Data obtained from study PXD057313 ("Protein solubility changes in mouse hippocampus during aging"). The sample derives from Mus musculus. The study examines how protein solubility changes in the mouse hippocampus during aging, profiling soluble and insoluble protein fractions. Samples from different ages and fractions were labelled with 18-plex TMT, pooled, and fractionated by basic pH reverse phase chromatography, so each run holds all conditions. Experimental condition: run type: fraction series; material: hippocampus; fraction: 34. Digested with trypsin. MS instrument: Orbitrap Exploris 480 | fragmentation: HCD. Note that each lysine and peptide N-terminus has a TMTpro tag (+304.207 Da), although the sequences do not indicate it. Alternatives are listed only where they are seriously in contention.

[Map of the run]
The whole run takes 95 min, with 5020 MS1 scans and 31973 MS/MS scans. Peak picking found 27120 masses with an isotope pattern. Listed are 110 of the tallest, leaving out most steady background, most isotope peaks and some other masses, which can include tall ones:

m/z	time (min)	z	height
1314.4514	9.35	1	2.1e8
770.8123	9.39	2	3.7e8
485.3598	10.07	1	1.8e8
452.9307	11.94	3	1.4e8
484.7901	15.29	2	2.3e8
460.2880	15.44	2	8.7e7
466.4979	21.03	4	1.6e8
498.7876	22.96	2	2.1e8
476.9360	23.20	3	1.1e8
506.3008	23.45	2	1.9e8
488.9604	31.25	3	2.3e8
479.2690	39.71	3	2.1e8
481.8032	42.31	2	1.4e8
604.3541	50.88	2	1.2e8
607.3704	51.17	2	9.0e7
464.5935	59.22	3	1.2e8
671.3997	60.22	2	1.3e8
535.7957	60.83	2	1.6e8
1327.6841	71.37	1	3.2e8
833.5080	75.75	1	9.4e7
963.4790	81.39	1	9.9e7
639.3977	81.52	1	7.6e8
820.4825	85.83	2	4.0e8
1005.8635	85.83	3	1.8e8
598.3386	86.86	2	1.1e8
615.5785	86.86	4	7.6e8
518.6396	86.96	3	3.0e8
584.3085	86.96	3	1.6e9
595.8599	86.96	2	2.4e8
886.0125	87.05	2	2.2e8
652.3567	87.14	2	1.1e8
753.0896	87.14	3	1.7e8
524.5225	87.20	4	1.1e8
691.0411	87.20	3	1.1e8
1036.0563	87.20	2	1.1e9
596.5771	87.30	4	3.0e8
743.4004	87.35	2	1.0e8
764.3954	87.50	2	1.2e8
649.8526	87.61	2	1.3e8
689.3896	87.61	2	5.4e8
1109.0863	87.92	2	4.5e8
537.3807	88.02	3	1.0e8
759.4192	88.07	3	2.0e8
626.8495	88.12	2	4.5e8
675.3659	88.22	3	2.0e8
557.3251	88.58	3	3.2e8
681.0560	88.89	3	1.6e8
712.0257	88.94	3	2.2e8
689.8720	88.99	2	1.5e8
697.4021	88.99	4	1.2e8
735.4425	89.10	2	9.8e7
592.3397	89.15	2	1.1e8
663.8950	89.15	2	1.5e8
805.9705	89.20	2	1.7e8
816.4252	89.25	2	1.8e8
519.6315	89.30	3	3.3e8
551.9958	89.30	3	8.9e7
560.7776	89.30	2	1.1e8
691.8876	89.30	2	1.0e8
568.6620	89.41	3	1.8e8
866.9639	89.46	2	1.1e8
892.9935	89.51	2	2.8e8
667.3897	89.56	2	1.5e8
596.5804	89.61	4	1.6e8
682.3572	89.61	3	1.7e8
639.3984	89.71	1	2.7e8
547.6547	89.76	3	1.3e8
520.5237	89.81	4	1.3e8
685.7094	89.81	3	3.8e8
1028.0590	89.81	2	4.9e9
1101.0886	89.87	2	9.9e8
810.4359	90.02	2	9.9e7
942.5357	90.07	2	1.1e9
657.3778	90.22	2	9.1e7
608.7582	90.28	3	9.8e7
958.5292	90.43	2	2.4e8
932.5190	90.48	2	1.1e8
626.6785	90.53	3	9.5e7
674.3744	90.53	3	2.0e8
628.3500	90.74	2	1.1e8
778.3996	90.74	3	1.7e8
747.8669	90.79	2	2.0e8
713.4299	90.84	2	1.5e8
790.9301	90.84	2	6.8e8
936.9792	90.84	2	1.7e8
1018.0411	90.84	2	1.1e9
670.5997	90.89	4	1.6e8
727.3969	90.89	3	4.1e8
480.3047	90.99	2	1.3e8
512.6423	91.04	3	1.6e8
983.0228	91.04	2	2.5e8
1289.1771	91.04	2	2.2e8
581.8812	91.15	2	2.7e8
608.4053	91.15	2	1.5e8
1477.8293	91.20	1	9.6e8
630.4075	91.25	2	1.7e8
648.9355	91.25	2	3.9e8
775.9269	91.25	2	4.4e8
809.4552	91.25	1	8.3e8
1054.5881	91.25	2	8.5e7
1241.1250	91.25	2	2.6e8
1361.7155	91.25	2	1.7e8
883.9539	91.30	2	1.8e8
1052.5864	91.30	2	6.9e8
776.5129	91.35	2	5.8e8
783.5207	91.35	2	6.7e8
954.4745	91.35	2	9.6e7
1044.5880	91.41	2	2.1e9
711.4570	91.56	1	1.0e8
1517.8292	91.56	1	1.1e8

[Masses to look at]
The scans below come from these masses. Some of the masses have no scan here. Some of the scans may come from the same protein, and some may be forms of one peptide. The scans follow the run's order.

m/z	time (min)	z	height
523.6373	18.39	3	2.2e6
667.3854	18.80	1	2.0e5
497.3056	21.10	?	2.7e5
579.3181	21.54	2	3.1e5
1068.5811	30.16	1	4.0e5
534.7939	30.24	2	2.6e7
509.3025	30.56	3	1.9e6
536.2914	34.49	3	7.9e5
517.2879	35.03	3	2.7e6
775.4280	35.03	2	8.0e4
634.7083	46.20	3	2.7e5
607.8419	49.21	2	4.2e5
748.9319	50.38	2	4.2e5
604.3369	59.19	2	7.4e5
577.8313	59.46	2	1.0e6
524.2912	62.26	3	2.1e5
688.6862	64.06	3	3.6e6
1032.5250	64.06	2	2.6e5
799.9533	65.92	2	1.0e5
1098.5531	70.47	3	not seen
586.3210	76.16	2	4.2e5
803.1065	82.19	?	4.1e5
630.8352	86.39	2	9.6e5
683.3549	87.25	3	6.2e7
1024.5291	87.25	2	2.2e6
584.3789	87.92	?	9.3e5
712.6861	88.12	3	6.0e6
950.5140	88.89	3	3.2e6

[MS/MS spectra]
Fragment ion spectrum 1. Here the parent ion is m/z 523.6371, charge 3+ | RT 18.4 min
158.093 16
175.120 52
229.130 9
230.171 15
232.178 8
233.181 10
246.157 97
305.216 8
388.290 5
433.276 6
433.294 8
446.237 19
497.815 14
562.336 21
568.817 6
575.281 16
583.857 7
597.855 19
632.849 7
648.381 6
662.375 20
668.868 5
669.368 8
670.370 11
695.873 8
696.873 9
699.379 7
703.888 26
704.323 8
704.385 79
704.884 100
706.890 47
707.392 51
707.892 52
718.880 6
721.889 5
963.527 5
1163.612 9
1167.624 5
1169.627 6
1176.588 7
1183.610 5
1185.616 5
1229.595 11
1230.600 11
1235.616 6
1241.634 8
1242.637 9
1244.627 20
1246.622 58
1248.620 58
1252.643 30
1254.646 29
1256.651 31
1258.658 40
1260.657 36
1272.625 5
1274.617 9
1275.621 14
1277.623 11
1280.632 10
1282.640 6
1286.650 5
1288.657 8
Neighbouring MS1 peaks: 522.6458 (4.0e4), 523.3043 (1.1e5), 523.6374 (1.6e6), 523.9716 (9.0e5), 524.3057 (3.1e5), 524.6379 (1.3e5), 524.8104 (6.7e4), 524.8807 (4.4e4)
Sequence: QKEEAEAR
Confidence: near certain, 99%
Lower-ranked matches: -
From: MAP7 domain-containing protein 1 (Map7d1, A2AJI0)
Assigned peaks: [(175.120, "y1+"), (246.157, "y2+"), (446.237, "y4+"), (575.281, "y5+"), (704.323, "y6+"), (568.817, "y7++"), (433.276, "b1+"), (433.294, "b2++"), (497.815, "b3++"), (562.336, "b4++"), (597.855, "b5++"), (662.375, "b6++"), (158.093, "y1-NH3+"), (229.130, "y2-NH3+"), (305.216, "tag ion")]

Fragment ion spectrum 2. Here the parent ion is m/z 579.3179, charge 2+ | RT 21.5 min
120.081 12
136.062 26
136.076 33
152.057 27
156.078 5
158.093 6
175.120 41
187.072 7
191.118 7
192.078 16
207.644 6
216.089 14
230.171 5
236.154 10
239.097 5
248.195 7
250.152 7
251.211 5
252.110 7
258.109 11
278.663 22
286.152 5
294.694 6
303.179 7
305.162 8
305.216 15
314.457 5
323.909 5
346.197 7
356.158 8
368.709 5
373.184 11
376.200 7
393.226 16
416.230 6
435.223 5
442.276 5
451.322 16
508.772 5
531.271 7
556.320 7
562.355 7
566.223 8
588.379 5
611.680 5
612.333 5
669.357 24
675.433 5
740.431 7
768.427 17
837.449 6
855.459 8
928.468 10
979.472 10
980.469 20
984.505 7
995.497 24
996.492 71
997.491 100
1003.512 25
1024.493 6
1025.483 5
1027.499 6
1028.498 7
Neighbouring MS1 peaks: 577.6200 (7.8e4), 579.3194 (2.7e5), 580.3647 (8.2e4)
Sequence: SGYGVSQR
Confidence: near certain, 98%
Lower-ranked matches: -
From: Junctophilin-4 (Jph4, Q80WT0)
Assigned peaks: [(175.120, "y1+"), (303.179, "y2+"), (612.333, "b3+"), (669.357, "b4+"), (768.427, "b5+"), (855.459, "b6+"), (158.093, "y1-NH3+"), (286.152, "y2-NH3+"), (373.184, "y3-NH3+"), (837.449, "b6-H2O+"), (740.431, "a5+"), (136.076, "immonium Y"), (305.216, "tag ion")]

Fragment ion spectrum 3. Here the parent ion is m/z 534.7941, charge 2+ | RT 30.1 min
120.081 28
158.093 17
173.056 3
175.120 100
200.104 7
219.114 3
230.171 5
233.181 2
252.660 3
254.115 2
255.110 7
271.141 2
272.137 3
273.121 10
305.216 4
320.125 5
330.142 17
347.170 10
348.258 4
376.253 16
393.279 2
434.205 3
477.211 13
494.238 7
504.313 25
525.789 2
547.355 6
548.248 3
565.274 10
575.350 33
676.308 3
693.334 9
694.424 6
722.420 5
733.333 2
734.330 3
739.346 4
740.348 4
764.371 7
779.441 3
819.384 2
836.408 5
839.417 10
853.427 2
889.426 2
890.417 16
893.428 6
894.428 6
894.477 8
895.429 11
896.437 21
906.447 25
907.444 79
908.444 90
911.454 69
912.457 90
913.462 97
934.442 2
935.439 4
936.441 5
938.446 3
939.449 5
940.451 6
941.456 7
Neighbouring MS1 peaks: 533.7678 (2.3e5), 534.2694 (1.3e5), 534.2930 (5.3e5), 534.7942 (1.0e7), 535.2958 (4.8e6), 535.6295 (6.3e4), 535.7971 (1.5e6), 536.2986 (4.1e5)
Sequence: AQAFGDR
Confidence: near certain, 99%
Lower-ranked matches: -
From: Apolipoprotein E (Apoe, P08226)
Assigned peaks: [(175.120, "y1+"), (347.170, "y3+"), (494.238, "y4+"), (565.274, "y5+"), (693.334, "y6+"), (376.253, "b1+"), (504.313, "b2+"), (575.350, "b3+"), (722.420, "b4+"), (779.441, "b5+"), (894.477, "b6+"), (158.093, "y1-NH3+"), (272.137, "y2-H2O+"), (273.121, "y2-NH3+"), (330.142, "y3-NH3+"), (477.211, "y4-NH3+"), (548.248, "y5-NH3+"), (676.308, "y6-NH3+"), (348.258, "a1+"), (547.355, "a3+"), (694.424, "a4+"), (525.789, "prec-H2O++"), (320.125, "int(FGD)"), (120.081, "immonium F"), (305.216, "tag ion")]

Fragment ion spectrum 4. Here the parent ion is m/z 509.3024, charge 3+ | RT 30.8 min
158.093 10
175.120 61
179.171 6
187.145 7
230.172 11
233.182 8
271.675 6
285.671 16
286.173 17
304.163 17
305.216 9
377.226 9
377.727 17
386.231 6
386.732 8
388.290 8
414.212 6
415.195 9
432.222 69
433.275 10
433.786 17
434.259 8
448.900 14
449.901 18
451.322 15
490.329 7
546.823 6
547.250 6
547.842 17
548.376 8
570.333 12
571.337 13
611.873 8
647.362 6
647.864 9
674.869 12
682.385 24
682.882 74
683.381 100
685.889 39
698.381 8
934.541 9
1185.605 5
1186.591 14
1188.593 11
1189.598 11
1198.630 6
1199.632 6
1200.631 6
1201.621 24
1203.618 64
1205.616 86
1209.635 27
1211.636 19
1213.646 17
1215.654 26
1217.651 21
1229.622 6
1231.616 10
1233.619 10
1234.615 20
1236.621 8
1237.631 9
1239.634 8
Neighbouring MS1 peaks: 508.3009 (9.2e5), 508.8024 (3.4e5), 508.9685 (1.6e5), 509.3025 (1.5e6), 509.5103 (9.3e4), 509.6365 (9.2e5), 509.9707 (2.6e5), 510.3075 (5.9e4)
Sequence: EKIDQER
Confidence: near certain, 99%
Lower-ranked matches: -
From: Coiled-coil domain-containing protein 9 (Ccdc9, Q8VC31)
Assigned peaks: [(175.120, "y1+"), (304.163, "y2+"), (432.222, "y3+"), (547.250, "y4+"), (546.823, "y6++"), (434.259, "b1+"), (433.786, "b2++"), (490.329, "b3++"), (547.842, "b4++"), (611.873, "b5++"), (158.093, "y1-NH3+"), (414.212, "y3-H2O+"), (415.195, "y3-NH3+"), (305.216, "tag ion")]

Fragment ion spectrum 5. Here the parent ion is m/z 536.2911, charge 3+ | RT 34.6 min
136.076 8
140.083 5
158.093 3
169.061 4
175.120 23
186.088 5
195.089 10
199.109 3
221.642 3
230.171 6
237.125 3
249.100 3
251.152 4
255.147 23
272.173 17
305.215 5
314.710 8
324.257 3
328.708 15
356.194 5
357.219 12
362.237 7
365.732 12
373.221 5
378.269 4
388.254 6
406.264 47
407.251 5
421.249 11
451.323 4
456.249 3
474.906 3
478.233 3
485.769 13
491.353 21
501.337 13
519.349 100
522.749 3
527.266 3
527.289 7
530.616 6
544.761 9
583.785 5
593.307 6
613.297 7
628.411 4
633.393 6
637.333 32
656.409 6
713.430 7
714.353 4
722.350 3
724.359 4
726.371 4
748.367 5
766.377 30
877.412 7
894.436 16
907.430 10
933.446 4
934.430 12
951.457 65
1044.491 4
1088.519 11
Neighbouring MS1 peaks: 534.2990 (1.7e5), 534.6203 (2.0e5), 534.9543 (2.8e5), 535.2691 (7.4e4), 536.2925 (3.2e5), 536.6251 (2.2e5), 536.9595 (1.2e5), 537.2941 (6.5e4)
Sequence: TLHGQETYTPR
Confidence: near certain, 99%
Lower-ranked matches: -
From: Protein misato homolog 1 (Msto1, Q2YDW2)
Assigned peaks: [(175.120, "y1+"), (272.173, "y2+"), (373.221, "y3+"), (637.333, "y5+"), (766.377, "y6+"), (894.436, "y7+"), (951.457, "y8+"), (1088.519, "y9+"), (544.761, "y9++"), (406.264, "b1+"), (519.349, "b2+"), (656.409, "b3+"), (328.708, "b3++"), (713.430, "b4+"), (357.219, "b4++"), (421.249, "b5++"), (485.769, "b6++"), (158.093, "y1-NH3+"), (255.147, "y2-NH3+"), (356.194, "y3-NH3+"), (748.367, "y6-H2O+"), (877.412, "y7-NH3+"), (933.446, "y8-H2O+"), (934.430, "y8-NH3+"), (501.337, "b2-H2O+"), (527.289, "b7-H2O++"), (378.269, "a1+"), (491.353, "a2+"), (628.411, "a3+"), (530.616, "prec-NH3+++"), (186.088, "int(GQ)"), (195.089, "int(HG)"), (199.109, "int(TP)"), (251.152, "int(LH)"), (136.076, "immonium Y"), (305.215, "tag ion")]

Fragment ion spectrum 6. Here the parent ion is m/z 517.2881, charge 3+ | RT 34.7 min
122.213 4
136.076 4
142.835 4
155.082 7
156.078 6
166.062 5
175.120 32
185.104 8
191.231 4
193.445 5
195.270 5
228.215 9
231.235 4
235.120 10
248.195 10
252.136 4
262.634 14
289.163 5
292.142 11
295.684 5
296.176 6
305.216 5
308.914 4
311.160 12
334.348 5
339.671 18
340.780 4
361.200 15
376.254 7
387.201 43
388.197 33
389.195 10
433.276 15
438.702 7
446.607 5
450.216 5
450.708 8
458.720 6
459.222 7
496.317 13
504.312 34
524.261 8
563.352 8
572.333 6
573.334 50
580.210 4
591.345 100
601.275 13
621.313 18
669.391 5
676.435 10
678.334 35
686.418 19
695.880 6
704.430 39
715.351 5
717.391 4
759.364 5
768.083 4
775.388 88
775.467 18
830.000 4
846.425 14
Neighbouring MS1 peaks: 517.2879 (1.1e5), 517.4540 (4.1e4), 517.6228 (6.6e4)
Sequence: AGASLAPGPHPDR
Confidence: near certain, 99%
Lower-ranked matches: -
From: MAP7 domain-containing protein 1 (Map7d1, A2AJI0)
Assigned peaks: [(175.120, "y1+"), (387.201, "y3+"), (524.261, "y4+"), (262.634, "y4++"), (621.313, "y5+"), (311.160, "y5++"), (678.334, "y6+"), (339.671, "y6++"), (775.388, "y7+"), (388.197, "y7++"), (846.425, "y8+"), (376.254, "b1+"), (433.276, "b2+"), (504.312, "b3+"), (591.345, "b4+"), (704.430, "b5+"), (775.467, "b6+"), (573.334, "b4-H2O+"), (686.418, "b5-H2O+"), (563.352, "a4+"), (676.435, "a5+"), (155.082, "int(PG)"), (235.120, "int(PH)"), (252.136, "int(PGP)"), (292.142, "int(GPH)"), (389.195, "int(PGPH)"), (601.275, "int(PGPHPD)"), (305.216, "tag ion")]

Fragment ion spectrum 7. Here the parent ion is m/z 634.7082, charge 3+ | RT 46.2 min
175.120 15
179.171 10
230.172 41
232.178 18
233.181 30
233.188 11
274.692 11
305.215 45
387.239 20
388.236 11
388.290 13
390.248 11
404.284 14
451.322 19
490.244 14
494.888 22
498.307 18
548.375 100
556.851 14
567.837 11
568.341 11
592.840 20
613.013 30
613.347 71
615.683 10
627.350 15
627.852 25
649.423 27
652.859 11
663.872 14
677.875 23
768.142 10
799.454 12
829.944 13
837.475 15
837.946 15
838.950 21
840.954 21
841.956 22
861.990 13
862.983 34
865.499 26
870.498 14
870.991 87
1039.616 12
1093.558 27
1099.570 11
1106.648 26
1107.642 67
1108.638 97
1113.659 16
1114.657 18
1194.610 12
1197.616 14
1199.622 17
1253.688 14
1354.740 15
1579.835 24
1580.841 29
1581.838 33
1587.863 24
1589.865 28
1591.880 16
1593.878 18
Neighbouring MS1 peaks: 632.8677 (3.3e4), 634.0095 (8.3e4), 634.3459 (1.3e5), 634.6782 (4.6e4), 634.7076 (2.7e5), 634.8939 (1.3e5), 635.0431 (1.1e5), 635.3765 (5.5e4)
Sequence: KEEEETPK
Confidence: very likely, 95%
Lower-ranked matches: -
From: Cleavage and polyadenylation specificity factor subunit 1 (Cpsf1, Q9EPU4)
Assigned peaks: [(451.322, "y1+"), (548.375, "y2+"), (274.692, "y2++"), (649.423, "y3+"), (498.307, "b3++"), (1253.688, "b5+"), (627.350, "b5++"), (1354.740, "b6+"), (677.875, "b6++"), (1106.648, "b4-H2O+"), (305.215, "tag ion")]

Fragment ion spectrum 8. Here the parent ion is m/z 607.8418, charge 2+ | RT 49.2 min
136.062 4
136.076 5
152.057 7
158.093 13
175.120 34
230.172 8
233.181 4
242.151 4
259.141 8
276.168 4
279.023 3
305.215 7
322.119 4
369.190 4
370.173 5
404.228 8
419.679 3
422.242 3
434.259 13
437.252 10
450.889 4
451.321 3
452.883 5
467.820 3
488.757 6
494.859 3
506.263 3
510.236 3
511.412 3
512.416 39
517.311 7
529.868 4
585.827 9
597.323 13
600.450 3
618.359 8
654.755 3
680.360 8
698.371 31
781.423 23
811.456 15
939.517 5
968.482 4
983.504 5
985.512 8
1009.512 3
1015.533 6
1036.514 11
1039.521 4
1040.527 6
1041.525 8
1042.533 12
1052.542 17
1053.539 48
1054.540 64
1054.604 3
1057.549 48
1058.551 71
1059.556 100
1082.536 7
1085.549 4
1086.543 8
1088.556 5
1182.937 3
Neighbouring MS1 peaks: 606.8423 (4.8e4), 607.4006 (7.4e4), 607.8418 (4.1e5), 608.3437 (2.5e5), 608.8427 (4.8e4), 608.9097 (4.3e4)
Sequence: EYTLQTR
Confidence: near certain, 99%
Lower-ranked matches: -
From: Probable leucine--tRNA ligase, mitochondrial (Lars2, Q8VDC0)
Assigned peaks: [(175.120, "y1+"), (276.168, "y2+"), (404.228, "y3+"), (517.311, "y4+"), (618.359, "y5+"), (781.423, "y6+"), (434.259, "b1+"), (597.323, "b2+"), (698.371, "b3+"), (811.456, "b4+"), (939.517, "b5+"), (158.093, "y1-NH3+"), (259.141, "y2-NH3+"), (680.360, "b3-H2O+"), (506.263, "int(YTLQ)"), (136.076, "immonium Y"), (305.215, "tag ion")]

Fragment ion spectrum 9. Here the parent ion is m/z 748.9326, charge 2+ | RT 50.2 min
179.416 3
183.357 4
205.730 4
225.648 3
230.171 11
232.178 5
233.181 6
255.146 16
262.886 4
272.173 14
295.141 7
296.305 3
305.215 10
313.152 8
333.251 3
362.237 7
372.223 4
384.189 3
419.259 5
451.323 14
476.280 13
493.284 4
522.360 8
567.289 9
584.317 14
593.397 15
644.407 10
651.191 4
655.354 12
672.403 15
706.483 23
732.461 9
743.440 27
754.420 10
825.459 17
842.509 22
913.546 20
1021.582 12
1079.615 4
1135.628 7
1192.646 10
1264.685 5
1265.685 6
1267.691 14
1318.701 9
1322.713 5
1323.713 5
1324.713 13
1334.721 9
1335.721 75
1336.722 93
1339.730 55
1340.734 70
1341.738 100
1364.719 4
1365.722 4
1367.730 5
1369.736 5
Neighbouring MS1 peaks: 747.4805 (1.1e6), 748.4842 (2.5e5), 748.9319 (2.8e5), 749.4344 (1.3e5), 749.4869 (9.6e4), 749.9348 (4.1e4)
Sequence: GGGPVAVAPSQPR
Confidence: near certain, 99%
Lower-ranked matches: -
From: Phospholipid phosphatase-related protein type 3 (Plppr3, Q7TPB0)
Assigned peaks: [(272.173, "y2+"), (584.317, "y5+"), (655.354, "y6+"), (754.420, "y7+"), (825.459, "y8+"), (1021.582, "y10+"), (1135.628, "y12+"), (362.237, "b1+"), (419.259, "b2+"), (476.280, "b3+"), (672.403, "b5+"), (743.440, "b6+"), (842.509, "b7+"), (913.546, "b8+"), (255.146, "y2-NH3+"), (567.289, "y5-NH3+"), (1079.615, "b10-H2O+"), (644.407, "a5+"), (295.141, "int(PSQ-H2O)"), (313.152, "int(PSQ)"), (384.189, "int(APSQ)"), (305.215, "tag ion")]

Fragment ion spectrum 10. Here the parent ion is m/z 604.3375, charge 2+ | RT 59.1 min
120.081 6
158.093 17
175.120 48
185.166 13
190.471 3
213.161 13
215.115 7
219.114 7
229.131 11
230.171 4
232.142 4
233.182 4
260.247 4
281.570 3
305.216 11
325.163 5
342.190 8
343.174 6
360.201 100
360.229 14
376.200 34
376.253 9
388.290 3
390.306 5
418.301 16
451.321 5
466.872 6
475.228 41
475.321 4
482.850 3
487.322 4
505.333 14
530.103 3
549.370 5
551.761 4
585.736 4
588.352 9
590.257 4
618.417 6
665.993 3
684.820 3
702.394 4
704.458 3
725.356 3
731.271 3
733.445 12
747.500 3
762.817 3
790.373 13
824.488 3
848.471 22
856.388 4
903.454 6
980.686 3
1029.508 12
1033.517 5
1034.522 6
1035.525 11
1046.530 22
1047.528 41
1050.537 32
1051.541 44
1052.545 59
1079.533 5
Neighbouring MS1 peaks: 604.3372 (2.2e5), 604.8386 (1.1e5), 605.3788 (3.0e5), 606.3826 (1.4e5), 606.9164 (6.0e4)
Sequence: LSIDDQGR
Confidence: near certain, 99%
Lower-ranked matches: -
From: Tetratricopeptide repeat protein 4 (Ttc4, Q8R3H9)
Assigned peaks: [(175.120, "y1+"), (232.142, "y2+"), (360.201, "y3+"), (475.228, "y4+"), (590.257, "y5+"), (790.373, "y7+"), (418.301, "b1+"), (505.333, "b2+"), (618.417, "b3+"), (733.445, "b4+"), (848.471, "b5+"), (158.093, "y1-NH3+"), (215.115, "y2-NH3+"), (342.190, "y3-H2O+"), (343.174, "y3-NH3+"), (487.322, "b2-H2O+"), (390.306, "a1+"), (305.216, "tag ion")]

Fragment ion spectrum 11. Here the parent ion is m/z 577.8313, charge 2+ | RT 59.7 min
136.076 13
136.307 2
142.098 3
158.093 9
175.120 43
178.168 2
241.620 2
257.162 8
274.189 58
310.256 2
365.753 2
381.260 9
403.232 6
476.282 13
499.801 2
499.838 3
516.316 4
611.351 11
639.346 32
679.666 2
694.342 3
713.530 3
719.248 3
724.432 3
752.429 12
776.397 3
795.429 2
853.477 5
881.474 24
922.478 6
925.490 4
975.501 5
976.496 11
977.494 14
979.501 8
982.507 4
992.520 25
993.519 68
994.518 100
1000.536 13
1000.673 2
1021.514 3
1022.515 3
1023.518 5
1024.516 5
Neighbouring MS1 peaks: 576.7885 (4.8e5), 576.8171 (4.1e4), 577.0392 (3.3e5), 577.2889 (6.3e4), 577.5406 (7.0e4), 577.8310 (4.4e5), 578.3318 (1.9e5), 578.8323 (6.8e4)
Sequence: GNYIEVR
Confidence: near certain, 99%
Lower-ranked matches: -
From: Protein ELFN1 (Elfn1, Q8C8T7) (or a close relative)
Assigned peaks: [(175.120, "y1+"), (274.189, "y2+"), (403.232, "y3+"), (516.316, "y4+"), (476.282, "b2+"), (639.346, "b3+"), (752.429, "b4+"), (881.474, "b5+"), (158.093, "y1-NH3+"), (257.162, "y2-NH3+"), (776.397, "y6-NH3+"), (611.351, "a3+"), (724.432, "a4+"), (853.477, "a5+"), (136.076, "immonium Y")]

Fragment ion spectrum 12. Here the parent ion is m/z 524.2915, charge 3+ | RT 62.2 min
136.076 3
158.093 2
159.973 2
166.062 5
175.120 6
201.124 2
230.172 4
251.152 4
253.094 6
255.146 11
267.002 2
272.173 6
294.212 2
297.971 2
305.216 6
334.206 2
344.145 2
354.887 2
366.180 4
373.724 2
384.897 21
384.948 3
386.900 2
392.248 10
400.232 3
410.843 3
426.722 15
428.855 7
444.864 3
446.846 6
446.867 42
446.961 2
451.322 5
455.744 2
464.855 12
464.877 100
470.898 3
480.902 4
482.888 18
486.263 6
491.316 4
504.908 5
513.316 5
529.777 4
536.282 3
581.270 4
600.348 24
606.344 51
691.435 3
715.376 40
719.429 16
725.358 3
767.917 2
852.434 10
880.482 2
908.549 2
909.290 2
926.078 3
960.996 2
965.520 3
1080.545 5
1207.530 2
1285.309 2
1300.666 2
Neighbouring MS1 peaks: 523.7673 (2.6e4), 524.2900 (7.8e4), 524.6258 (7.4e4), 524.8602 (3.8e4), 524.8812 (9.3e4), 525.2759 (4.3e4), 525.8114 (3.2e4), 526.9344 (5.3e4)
Sequence: SVDIHDSIQPR
Confidence: near certain, 99%
Lower-ranked matches: -
From: Brefeldin A-inhibited guanine nucleotide-exchange protein 1 (Arfgef1, G3X9K3)
Assigned peaks: [(175.120, "y1+"), (272.173, "y2+"), (400.232, "y3+"), (513.316, "y4+"), (600.348, "y5+"), (715.376, "y6+"), (852.434, "y7+"), (426.722, "y7++"), (965.520, "y8+"), (1080.545, "y9+"), (392.248, "b1+"), (491.316, "b2+"), (606.344, "b3+"), (719.429, "b4+"), (486.263, "b6++"), (529.777, "b7++"), (158.093, "y1-NH3+"), (255.146, "y2-NH3+"), (691.435, "a4+"), (201.124, "int(SI)"), (251.152, "int(IH)"), (253.094, "int(HD)"), (366.180, "int(DIH)"), (305.216, "tag ion")]

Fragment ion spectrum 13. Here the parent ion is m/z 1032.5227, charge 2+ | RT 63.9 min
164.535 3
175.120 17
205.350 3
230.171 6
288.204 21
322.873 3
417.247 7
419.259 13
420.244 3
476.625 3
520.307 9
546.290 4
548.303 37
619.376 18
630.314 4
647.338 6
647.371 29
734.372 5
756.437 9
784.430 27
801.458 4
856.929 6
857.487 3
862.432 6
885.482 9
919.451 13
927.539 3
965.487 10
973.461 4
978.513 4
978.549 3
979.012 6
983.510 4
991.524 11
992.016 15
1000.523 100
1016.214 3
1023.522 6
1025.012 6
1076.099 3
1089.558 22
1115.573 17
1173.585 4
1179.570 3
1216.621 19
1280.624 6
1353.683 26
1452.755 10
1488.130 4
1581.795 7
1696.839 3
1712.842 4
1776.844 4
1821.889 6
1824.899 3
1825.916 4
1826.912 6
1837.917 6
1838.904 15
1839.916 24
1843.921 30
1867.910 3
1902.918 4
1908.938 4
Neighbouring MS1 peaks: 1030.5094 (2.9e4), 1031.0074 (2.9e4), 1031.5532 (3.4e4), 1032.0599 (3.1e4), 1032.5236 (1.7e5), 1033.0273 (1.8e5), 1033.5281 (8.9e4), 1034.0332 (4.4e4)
Sequence: NEVHTM[Oxidation]LGQSTEEIR
Confidence: near certain, 99%
Lower-ranked matches: -
From: Apolipoprotein E (Apoe, P08226)
Assigned peaks: [(175.120, "y1+"), (288.204, "y2+"), (417.247, "y3+"), (546.290, "y4+"), (647.338, "y5+"), (734.372, "y6+"), (862.432, "y7+"), (919.451, "y8+"), (1179.570, "y10+"), (1280.624, "y11+"), (419.259, "b1+"), (548.303, "b2+"), (647.371, "b3+"), (784.430, "b4+"), (885.482, "b5+"), (1776.844, "b13+"), (630.314, "y5-NH3+"), (1115.573, "y10-CH4SO+"), (1216.621, "y11-CH4SO+"), (1353.683, "y12-CH4SO+"), (1452.755, "y13-CH4SO+"), (1581.795, "y14-CH4SO+"), (1712.842, "b13-CH4SO+"), (520.307, "a2+"), (619.376, "a3+"), (756.437, "a4+"), (857.487, "a5+"), (1000.523, "prec-CH4SO++"), (1023.522, "prec-H2O++")]

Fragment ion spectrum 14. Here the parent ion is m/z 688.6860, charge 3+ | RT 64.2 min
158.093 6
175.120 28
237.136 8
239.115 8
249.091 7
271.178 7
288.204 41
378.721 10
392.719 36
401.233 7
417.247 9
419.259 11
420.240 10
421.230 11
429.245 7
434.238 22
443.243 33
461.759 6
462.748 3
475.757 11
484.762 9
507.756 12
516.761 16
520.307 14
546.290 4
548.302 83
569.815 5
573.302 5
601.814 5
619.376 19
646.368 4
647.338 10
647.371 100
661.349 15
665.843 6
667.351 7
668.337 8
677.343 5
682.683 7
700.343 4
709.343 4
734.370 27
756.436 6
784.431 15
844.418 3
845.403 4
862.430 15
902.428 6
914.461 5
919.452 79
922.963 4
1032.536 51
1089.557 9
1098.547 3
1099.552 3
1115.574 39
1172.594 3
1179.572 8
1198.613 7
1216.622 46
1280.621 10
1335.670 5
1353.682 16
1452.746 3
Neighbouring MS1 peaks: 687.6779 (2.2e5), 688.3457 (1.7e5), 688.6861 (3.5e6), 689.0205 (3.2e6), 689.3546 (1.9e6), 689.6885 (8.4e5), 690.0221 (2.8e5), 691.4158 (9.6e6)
Same neutral mass as scan 13, at another charge and at about the same time. Shared peaks include that scan's y3+, y4+, y5+, y6+, y7+, y8+, y10+ and y11+.
Sequence: NEVHTM[Oxidation]LGQSTEEIR
Confidence: near certain, 99%
Lower-ranked matches: -
From: Apolipoprotein E (Apoe, P08226)
Assigned peaks: [(175.120, "y1+"), (288.204, "y2+"), (417.247, "y3+"), (546.290, "y4+"), (647.338, "y5+"), (734.370, "y6+"), (862.430, "y7+"), (919.452, "y8+"), (1032.536, "y9+"), (1179.572, "y10+"), (1280.621, "y11+"), (419.259, "b1+"), (548.302, "b2+"), (647.371, "b3+"), (784.431, "b4+"), (392.719, "b4++"), (443.243, "b5++"), (516.761, "b6++"), (573.302, "b7++"), (601.814, "b8++"), (665.843, "b9++"), (158.093, "y1-NH3+"), (271.178, "y2-NH3+"), (844.418, "y7-H2O+"), (845.403, "y7-NH3+"), (902.428, "y8-NH3+"), (1115.574, "y10-CH4SO+"), (1216.622, "y11-CH4SO+"), (1353.682, "y12-CH4SO+"), (1452.746, "y13-CH4SO+"), (434.238, "b5-H2O++"), (507.756, "b6-H2O++"), (520.307, "a2+"), (619.376, "a3+"), (756.436, "a4+"), (667.351, "prec-CH4SO+++"), (682.683, "prec-H2O+++"), (237.136, "int(VH)"), (239.115, "int(HT)"), (249.091, "int(TM[Oxidation])")]

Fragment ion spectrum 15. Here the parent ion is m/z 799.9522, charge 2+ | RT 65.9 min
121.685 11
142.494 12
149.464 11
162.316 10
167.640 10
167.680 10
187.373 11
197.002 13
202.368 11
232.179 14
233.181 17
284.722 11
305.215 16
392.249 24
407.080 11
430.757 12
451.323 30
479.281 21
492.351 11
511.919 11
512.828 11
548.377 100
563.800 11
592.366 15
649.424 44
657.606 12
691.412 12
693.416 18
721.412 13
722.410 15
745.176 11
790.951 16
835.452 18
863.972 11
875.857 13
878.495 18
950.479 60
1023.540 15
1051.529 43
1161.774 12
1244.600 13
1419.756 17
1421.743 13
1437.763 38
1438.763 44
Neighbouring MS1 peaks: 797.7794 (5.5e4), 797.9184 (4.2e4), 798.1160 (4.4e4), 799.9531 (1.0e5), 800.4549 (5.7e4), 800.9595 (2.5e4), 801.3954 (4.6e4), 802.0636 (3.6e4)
Sequence: SSLENDTPK
Confidence: near certain, 99%
Lower-ranked matches: -
From: Raftlin (Rftn1, Q6A0D4)
Assigned peaks: [(451.323, "y1+"), (548.377, "y2+"), (649.424, "y3+"), (878.495, "y5+"), (392.249, "b1+"), (479.281, "b2+"), (592.366, "b3+"), (721.412, "b4+"), (835.452, "b5+"), (950.479, "b6+"), (1051.529, "b7+"), (693.416, "a4+"), (1023.540, "a7+"), (790.951, "prec-H2O++"), (305.215, "tag ion")]

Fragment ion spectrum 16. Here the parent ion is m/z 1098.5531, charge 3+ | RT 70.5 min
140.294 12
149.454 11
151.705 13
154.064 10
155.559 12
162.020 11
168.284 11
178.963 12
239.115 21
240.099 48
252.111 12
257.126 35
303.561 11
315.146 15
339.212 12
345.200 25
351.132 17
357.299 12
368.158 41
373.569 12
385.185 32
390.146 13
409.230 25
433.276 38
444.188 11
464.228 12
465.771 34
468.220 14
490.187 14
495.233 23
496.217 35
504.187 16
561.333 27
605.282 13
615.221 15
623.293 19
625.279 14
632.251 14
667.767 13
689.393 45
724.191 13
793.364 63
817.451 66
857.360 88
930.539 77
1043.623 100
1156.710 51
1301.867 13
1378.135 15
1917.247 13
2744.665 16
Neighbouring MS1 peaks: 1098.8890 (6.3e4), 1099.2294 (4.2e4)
Sequence: QQQQLLIQQQQQQQQQQPQQNHM[Oxidation]S
Confidence: very likely, 90%
Lower-ranked matches: -
From: Protein lin-7 homolog A (Lin7a, Q8JZS0)
Assigned peaks: [(390.146, "y3+"), (504.187, "y4+"), (632.251, "y5+"), (857.360, "y7+"), (433.276, "b1+"), (561.333, "b2+"), (689.393, "b3+"), (817.451, "b4+"), (930.539, "b5+"), (1043.623, "b6+"), (1156.710, "b7+"), (615.221, "y5-NH3+"), (793.364, "y7-CH4SO+"), (252.111, "int(NH)"), (257.126, "int(QQ)"), (385.185, "int(QQQ)"), (468.220, "int(PQQN)"), (605.282, "int(PQQNH)")]

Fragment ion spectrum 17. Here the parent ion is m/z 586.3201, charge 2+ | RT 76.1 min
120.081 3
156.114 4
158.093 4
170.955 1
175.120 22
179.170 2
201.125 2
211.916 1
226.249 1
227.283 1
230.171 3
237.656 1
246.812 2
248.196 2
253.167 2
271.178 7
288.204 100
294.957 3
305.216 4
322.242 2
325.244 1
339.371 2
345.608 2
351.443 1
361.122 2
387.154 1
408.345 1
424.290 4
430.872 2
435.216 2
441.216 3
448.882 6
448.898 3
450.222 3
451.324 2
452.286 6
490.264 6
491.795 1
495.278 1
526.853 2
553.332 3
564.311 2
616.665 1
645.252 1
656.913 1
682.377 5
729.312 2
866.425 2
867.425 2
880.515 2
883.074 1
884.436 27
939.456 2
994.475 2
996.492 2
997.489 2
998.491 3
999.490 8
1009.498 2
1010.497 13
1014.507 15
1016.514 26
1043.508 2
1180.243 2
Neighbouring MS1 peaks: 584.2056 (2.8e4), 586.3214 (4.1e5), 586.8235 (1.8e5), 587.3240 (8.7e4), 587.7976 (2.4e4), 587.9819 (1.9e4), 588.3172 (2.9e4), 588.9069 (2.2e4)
Sequence: FTESDLR
Confidence: very likely, 90%
Lower-ranked matches: -
From: Aftiphilin (Aftph, Q80WT5)
Assigned peaks: [(175.120, "y1+"), (288.204, "y2+"), (490.264, "y4+"), (452.286, "b1+"), (553.332, "b2+"), (682.377, "b3+"), (884.436, "b5+"), (158.093, "y1-NH3+"), (271.178, "y2-NH3+"), (866.425, "b5-H2O+"), (424.290, "a1+"), (120.081, "immonium F"), (305.216, "tag ion")]

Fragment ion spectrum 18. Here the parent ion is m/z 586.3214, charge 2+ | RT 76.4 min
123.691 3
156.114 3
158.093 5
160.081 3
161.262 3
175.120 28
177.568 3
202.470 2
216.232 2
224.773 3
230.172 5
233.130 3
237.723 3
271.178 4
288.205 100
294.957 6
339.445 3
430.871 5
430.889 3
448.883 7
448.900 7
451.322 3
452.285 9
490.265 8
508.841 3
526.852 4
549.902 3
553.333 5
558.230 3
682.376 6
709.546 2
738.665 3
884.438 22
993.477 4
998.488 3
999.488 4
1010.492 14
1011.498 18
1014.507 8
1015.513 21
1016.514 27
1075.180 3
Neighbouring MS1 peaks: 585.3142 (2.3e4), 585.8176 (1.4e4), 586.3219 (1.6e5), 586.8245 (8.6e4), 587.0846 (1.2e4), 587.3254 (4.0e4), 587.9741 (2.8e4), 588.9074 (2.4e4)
The same precursor as scan 17 and at about the same time. Shared peaks include scan 17's b1+, b2+, b3+, b5+, y1+, y2+ and y4+.
Sequence: FTESDLR
Confidence: very likely, 95%
Lower-ranked matches: -
From: Aftiphilin (Aftph, Q80WT5)
Assigned peaks: [(175.120, "y1+"), (288.205, "y2+"), (490.265, "y4+"), (452.285, "b1+"), (553.333, "b2+"), (682.376, "b3+"), (884.438, "b5+"), (158.093, "y1-NH3+"), (271.178, "y2-NH3+")]

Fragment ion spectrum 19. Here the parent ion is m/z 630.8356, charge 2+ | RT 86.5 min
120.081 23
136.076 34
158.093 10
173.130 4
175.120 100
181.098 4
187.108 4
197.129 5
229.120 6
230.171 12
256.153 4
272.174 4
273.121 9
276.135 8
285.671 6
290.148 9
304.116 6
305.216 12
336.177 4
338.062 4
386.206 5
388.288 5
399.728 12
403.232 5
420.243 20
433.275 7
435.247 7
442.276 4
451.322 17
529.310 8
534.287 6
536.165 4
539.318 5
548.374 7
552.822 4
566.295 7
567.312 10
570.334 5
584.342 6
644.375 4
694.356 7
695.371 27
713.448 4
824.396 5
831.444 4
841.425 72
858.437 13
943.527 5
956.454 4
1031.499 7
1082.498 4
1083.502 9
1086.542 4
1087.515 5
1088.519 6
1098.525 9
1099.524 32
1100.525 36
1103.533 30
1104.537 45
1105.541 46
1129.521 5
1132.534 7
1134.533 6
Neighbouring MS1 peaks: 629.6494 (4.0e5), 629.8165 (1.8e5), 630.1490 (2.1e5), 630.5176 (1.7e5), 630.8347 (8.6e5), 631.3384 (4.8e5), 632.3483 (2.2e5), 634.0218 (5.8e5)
Sequence: DFQYIDR
Confidence: near certain, 99%
Lower-ranked matches: -
From: Epsin-2 (Epn2, Q8CHU3) (or a close relative)
Assigned peaks: [(175.120, "y1+"), (290.148, "y2+"), (403.232, "y3+"), (566.295, "y4+"), (694.356, "y5+"), (841.425, "y6+"), (420.243, "b1+"), (567.312, "b2+"), (695.371, "b3+"), (858.437, "b4+"), (1086.542, "b6+"), (158.093, "y1-NH3+"), (273.121, "y2-NH3+"), (386.206, "y3-NH3+"), (824.396, "y6-NH3+"), (539.318, "a2+"), (229.120, "int(ID)"), (276.135, "int(FQ)"), (120.081, "immonium F"), (136.076, "immonium Y"), (305.216, "tag ion")]

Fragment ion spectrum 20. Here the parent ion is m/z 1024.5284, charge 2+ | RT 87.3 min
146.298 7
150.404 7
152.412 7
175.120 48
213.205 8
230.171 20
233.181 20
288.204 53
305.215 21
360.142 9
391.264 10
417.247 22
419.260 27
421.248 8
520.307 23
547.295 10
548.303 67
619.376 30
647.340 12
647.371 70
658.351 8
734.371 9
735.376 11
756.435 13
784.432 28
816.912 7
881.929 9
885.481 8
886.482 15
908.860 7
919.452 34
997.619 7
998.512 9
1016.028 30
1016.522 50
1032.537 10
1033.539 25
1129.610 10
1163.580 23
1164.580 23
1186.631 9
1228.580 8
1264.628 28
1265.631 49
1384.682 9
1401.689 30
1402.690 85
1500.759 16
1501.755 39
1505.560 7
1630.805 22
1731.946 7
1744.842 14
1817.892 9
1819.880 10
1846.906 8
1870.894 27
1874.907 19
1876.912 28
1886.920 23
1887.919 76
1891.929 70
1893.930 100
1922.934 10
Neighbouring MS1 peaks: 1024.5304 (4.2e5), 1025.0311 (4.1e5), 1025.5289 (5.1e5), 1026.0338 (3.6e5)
Compared with scan 13, this peptide measures about 15.99 Da lighter. The peaks in common include scan 13's b4+, b5+, y1+, y2+, y3+, y5+, y6+ and y8+. Moved by the same mass: scan 13's y10+ to 1163.580, y11+ to 1264.628.
Sequence: NEVHTMLGQSTEEIR
Confidence: near certain, 99%
Lower-ranked matches: -
From: Apolipoprotein E (Apoe, P08226)
Assigned peaks: [(175.120, "y1+"), (288.204, "y2+"), (417.247, "y3+"), (647.340, "y5+"), (734.371, "y6+"), (919.452, "y8+"), (1032.537, "y9+"), (1163.580, "y10+"), (1264.628, "y11+"), (1401.689, "y12+"), (1500.759, "y13+"), (419.260, "b1+"), (548.303, "b2+"), (647.371, "b3+"), (784.432, "b4+"), (885.481, "b5+"), (1016.522, "b6+"), (1129.610, "b7+"), (1186.631, "b8+"), (998.512, "b6-H2O+"), (1384.682, "b10-NH3+"), (391.264, "a1+"), (520.307, "a2+"), (619.376, "a3+"), (756.435, "a4+"), (360.142, "int(TEE)"), (305.215, "tag ion"), (1164.580, "y10+ iso1")]

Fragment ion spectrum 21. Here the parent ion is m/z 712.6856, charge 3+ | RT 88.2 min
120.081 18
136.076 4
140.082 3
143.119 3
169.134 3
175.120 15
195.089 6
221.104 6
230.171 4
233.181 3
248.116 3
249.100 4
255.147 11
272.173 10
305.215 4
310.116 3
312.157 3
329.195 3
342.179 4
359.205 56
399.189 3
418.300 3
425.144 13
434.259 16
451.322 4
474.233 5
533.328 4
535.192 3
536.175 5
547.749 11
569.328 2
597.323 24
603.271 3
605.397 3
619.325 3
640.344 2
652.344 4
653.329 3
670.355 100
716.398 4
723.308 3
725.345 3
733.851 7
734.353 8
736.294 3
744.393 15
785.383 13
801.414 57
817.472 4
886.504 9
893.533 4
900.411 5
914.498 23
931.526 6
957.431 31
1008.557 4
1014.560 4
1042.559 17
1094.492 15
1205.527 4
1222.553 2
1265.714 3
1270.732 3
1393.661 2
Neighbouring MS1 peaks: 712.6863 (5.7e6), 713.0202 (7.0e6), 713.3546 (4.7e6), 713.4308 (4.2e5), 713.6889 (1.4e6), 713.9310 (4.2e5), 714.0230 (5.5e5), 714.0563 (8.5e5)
Sequence: EYFGLQHGDDPVDSPR
Confidence: near certain, 99%
Lower-ranked matches: -
From: Tyrosine-protein phosphatase non-receptor type 3 (Ptpn3, A2ALK8)
Assigned peaks: [(175.120, "y1+"), (272.173, "y2+"), (359.205, "y3+"), (474.233, "y4+"), (670.355, "y6+"), (785.383, "y7+"), (900.411, "y8+"), (957.431, "y9+"), (1094.492, "y10+"), (547.749, "y10++"), (1222.553, "y11+"), (434.259, "b1+"), (597.323, "b2+"), (744.393, "b3+"), (801.414, "b4+"), (914.498, "b5+"), (1042.559, "b6+"), (733.851, "b10++"), (255.147, "y2-NH3+"), (342.179, "y3-NH3+"), (652.344, "y6-H2O+"), (653.329, "y6-NH3+"), (1205.527, "y11-NH3+"), (603.271, "y11-NH3++"), (569.328, "a2+"), (716.398, "a3+"), (886.504, "a5+"), (1014.560, "a6+"), (195.089, "int(HG)"), (310.116, "int(HGD)"), (312.157, "int(DPV)"), (399.189, "int(PVDS)"), (425.144, "int(HGDD)"), (120.081, "immonium F"), (136.076, "immonium Y"), (305.215, "tag ion"), (734.353, "b10++ iso1")]

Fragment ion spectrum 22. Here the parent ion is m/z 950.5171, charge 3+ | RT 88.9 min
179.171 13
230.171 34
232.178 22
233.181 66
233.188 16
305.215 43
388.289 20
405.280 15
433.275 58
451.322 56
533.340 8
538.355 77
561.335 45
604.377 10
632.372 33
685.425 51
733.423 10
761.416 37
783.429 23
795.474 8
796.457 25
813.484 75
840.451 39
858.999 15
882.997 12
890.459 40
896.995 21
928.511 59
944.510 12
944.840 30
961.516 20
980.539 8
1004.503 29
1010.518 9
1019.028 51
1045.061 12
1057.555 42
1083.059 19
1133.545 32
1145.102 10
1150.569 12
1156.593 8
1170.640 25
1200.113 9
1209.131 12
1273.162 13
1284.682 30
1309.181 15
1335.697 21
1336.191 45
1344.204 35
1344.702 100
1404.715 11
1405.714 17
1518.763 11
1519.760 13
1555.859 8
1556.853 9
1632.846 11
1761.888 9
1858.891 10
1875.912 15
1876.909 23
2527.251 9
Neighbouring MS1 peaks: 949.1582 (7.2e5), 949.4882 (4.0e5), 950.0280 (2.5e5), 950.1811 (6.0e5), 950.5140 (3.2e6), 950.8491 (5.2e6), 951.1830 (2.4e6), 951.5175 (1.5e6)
Sequence: QQAEENEKNLEDQFSK
Confidence: near certain, 99%
Lower-ranked matches: -
From: Raftlin (Rftn1, Q6A0D4)
Assigned peaks: [(451.322, "y1+"), (538.355, "y2+"), (685.425, "y3+"), (813.484, "y4+"), (928.511, "y5+"), (1057.555, "y6+"), (1170.640, "y7+"), (1284.682, "y8+"), (858.999, "y9++"), (980.539, "y11++"), (1045.061, "y12++"), (1145.102, "y14++"), (1209.131, "y15++"), (433.275, "b1+"), (561.335, "b2+"), (632.372, "b3+"), (761.416, "b4+"), (890.459, "b5+"), (1004.503, "b6+"), (1133.545, "b7+"), (783.429, "b8++"), (840.451, "b9++"), (896.995, "b10++"), (961.516, "b11++"), (1019.028, "b12++"), (1083.059, "b13++"), (1156.593, "b14++"), (1200.113, "b15++"), (795.474, "y4-H2O+"), (796.457, "y4-NH3+"), (1010.518, "b12-NH3++"), (405.280, "a1+"), (533.340, "a2+"), (604.377, "a3+"), (733.423, "a4+"), (944.510, "prec-H2O+++"), (944.840, "prec-NH3+++"), (305.215, "tag ion")]

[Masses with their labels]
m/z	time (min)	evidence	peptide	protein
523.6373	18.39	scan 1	QKEEAEAR	Map7d1
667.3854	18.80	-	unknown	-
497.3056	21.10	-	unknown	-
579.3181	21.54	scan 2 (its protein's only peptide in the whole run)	SGYGVSQR	Jph4 (rests on one peptide)
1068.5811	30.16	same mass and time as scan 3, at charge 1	AQAFGDR	Apoe
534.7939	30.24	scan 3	AQAFGDR	Apoe
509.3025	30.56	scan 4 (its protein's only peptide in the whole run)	EKIDQER	Ccdc9 (rests on one peptide)
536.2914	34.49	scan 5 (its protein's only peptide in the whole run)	TLHGQETYTPR	Msto1 (rests on one peptide)
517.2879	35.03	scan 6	AGASLAPGPHPDR	Map7d1
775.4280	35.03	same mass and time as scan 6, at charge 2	AGASLAPGPHPDR	Map7d1
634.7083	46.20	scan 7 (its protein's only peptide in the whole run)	KEEEETPK	Cpsf1 (rests on one peptide)
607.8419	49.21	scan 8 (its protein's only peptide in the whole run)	EYTLQTR	Lars2 (rests on one peptide)
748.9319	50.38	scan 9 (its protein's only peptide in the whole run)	GGGPVAVAPSQPR	Plppr3 (rests on one peptide)
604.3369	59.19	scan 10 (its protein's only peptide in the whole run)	LSIDDQGR	Ttc4 (rests on one peptide)
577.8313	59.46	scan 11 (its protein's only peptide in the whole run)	GNYIEVR	Elfn1 (or a close relative) (rests on one peptide)
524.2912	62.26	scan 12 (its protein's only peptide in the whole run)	SVDIHDSIQPR	Arfgef1 (rests on one peptide)
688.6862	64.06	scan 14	NEVHTM[Oxidation]LGQSTEEIR	Apoe
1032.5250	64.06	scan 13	NEVHTM[Oxidation]LGQSTEEIR	Apoe
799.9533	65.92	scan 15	SSLENDTPK	Rftn1
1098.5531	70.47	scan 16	QQQQLLIQQQQQQQQQQPQQNHM[Oxidation]S	Lin7a
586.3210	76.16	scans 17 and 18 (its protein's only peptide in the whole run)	FTESDLR	Aftph (rests on one peptide)
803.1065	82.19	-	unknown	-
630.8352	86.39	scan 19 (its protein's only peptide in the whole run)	DFQYIDR	Epn2 (or a close relative) (rests on one peptide)
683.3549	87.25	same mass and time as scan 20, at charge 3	NEVHTMLGQSTEEIR	Apoe
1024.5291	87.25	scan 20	NEVHTMLGQSTEEIR	Apoe
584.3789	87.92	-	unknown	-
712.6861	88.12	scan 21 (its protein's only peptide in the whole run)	EYFGLQHGDDPVDSPR	Ptpn3 (rests on one peptide)
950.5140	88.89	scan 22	QQAEENEKNLEDQFSK	Rftn1

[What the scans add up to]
- Scans 1 and 6: 2 peptides of MAP7 domain-containing protein 1 (Map7d1, A2AJI0). These scans cover residues 341-353 and 681-688 of its 846 residues.
- Scans 3, 13, 14 and 20: 2 peptides of Apolipoprotein E (Apoe, P08226). These scans cover residues 130-144 and 217-223 of its 311 residues.
- Scans 15 and 22: 2 peptides of Raftlin (Rftn1, Q6A0D4). These scans cover residues 198-206 and 474-489 of its 554 residues.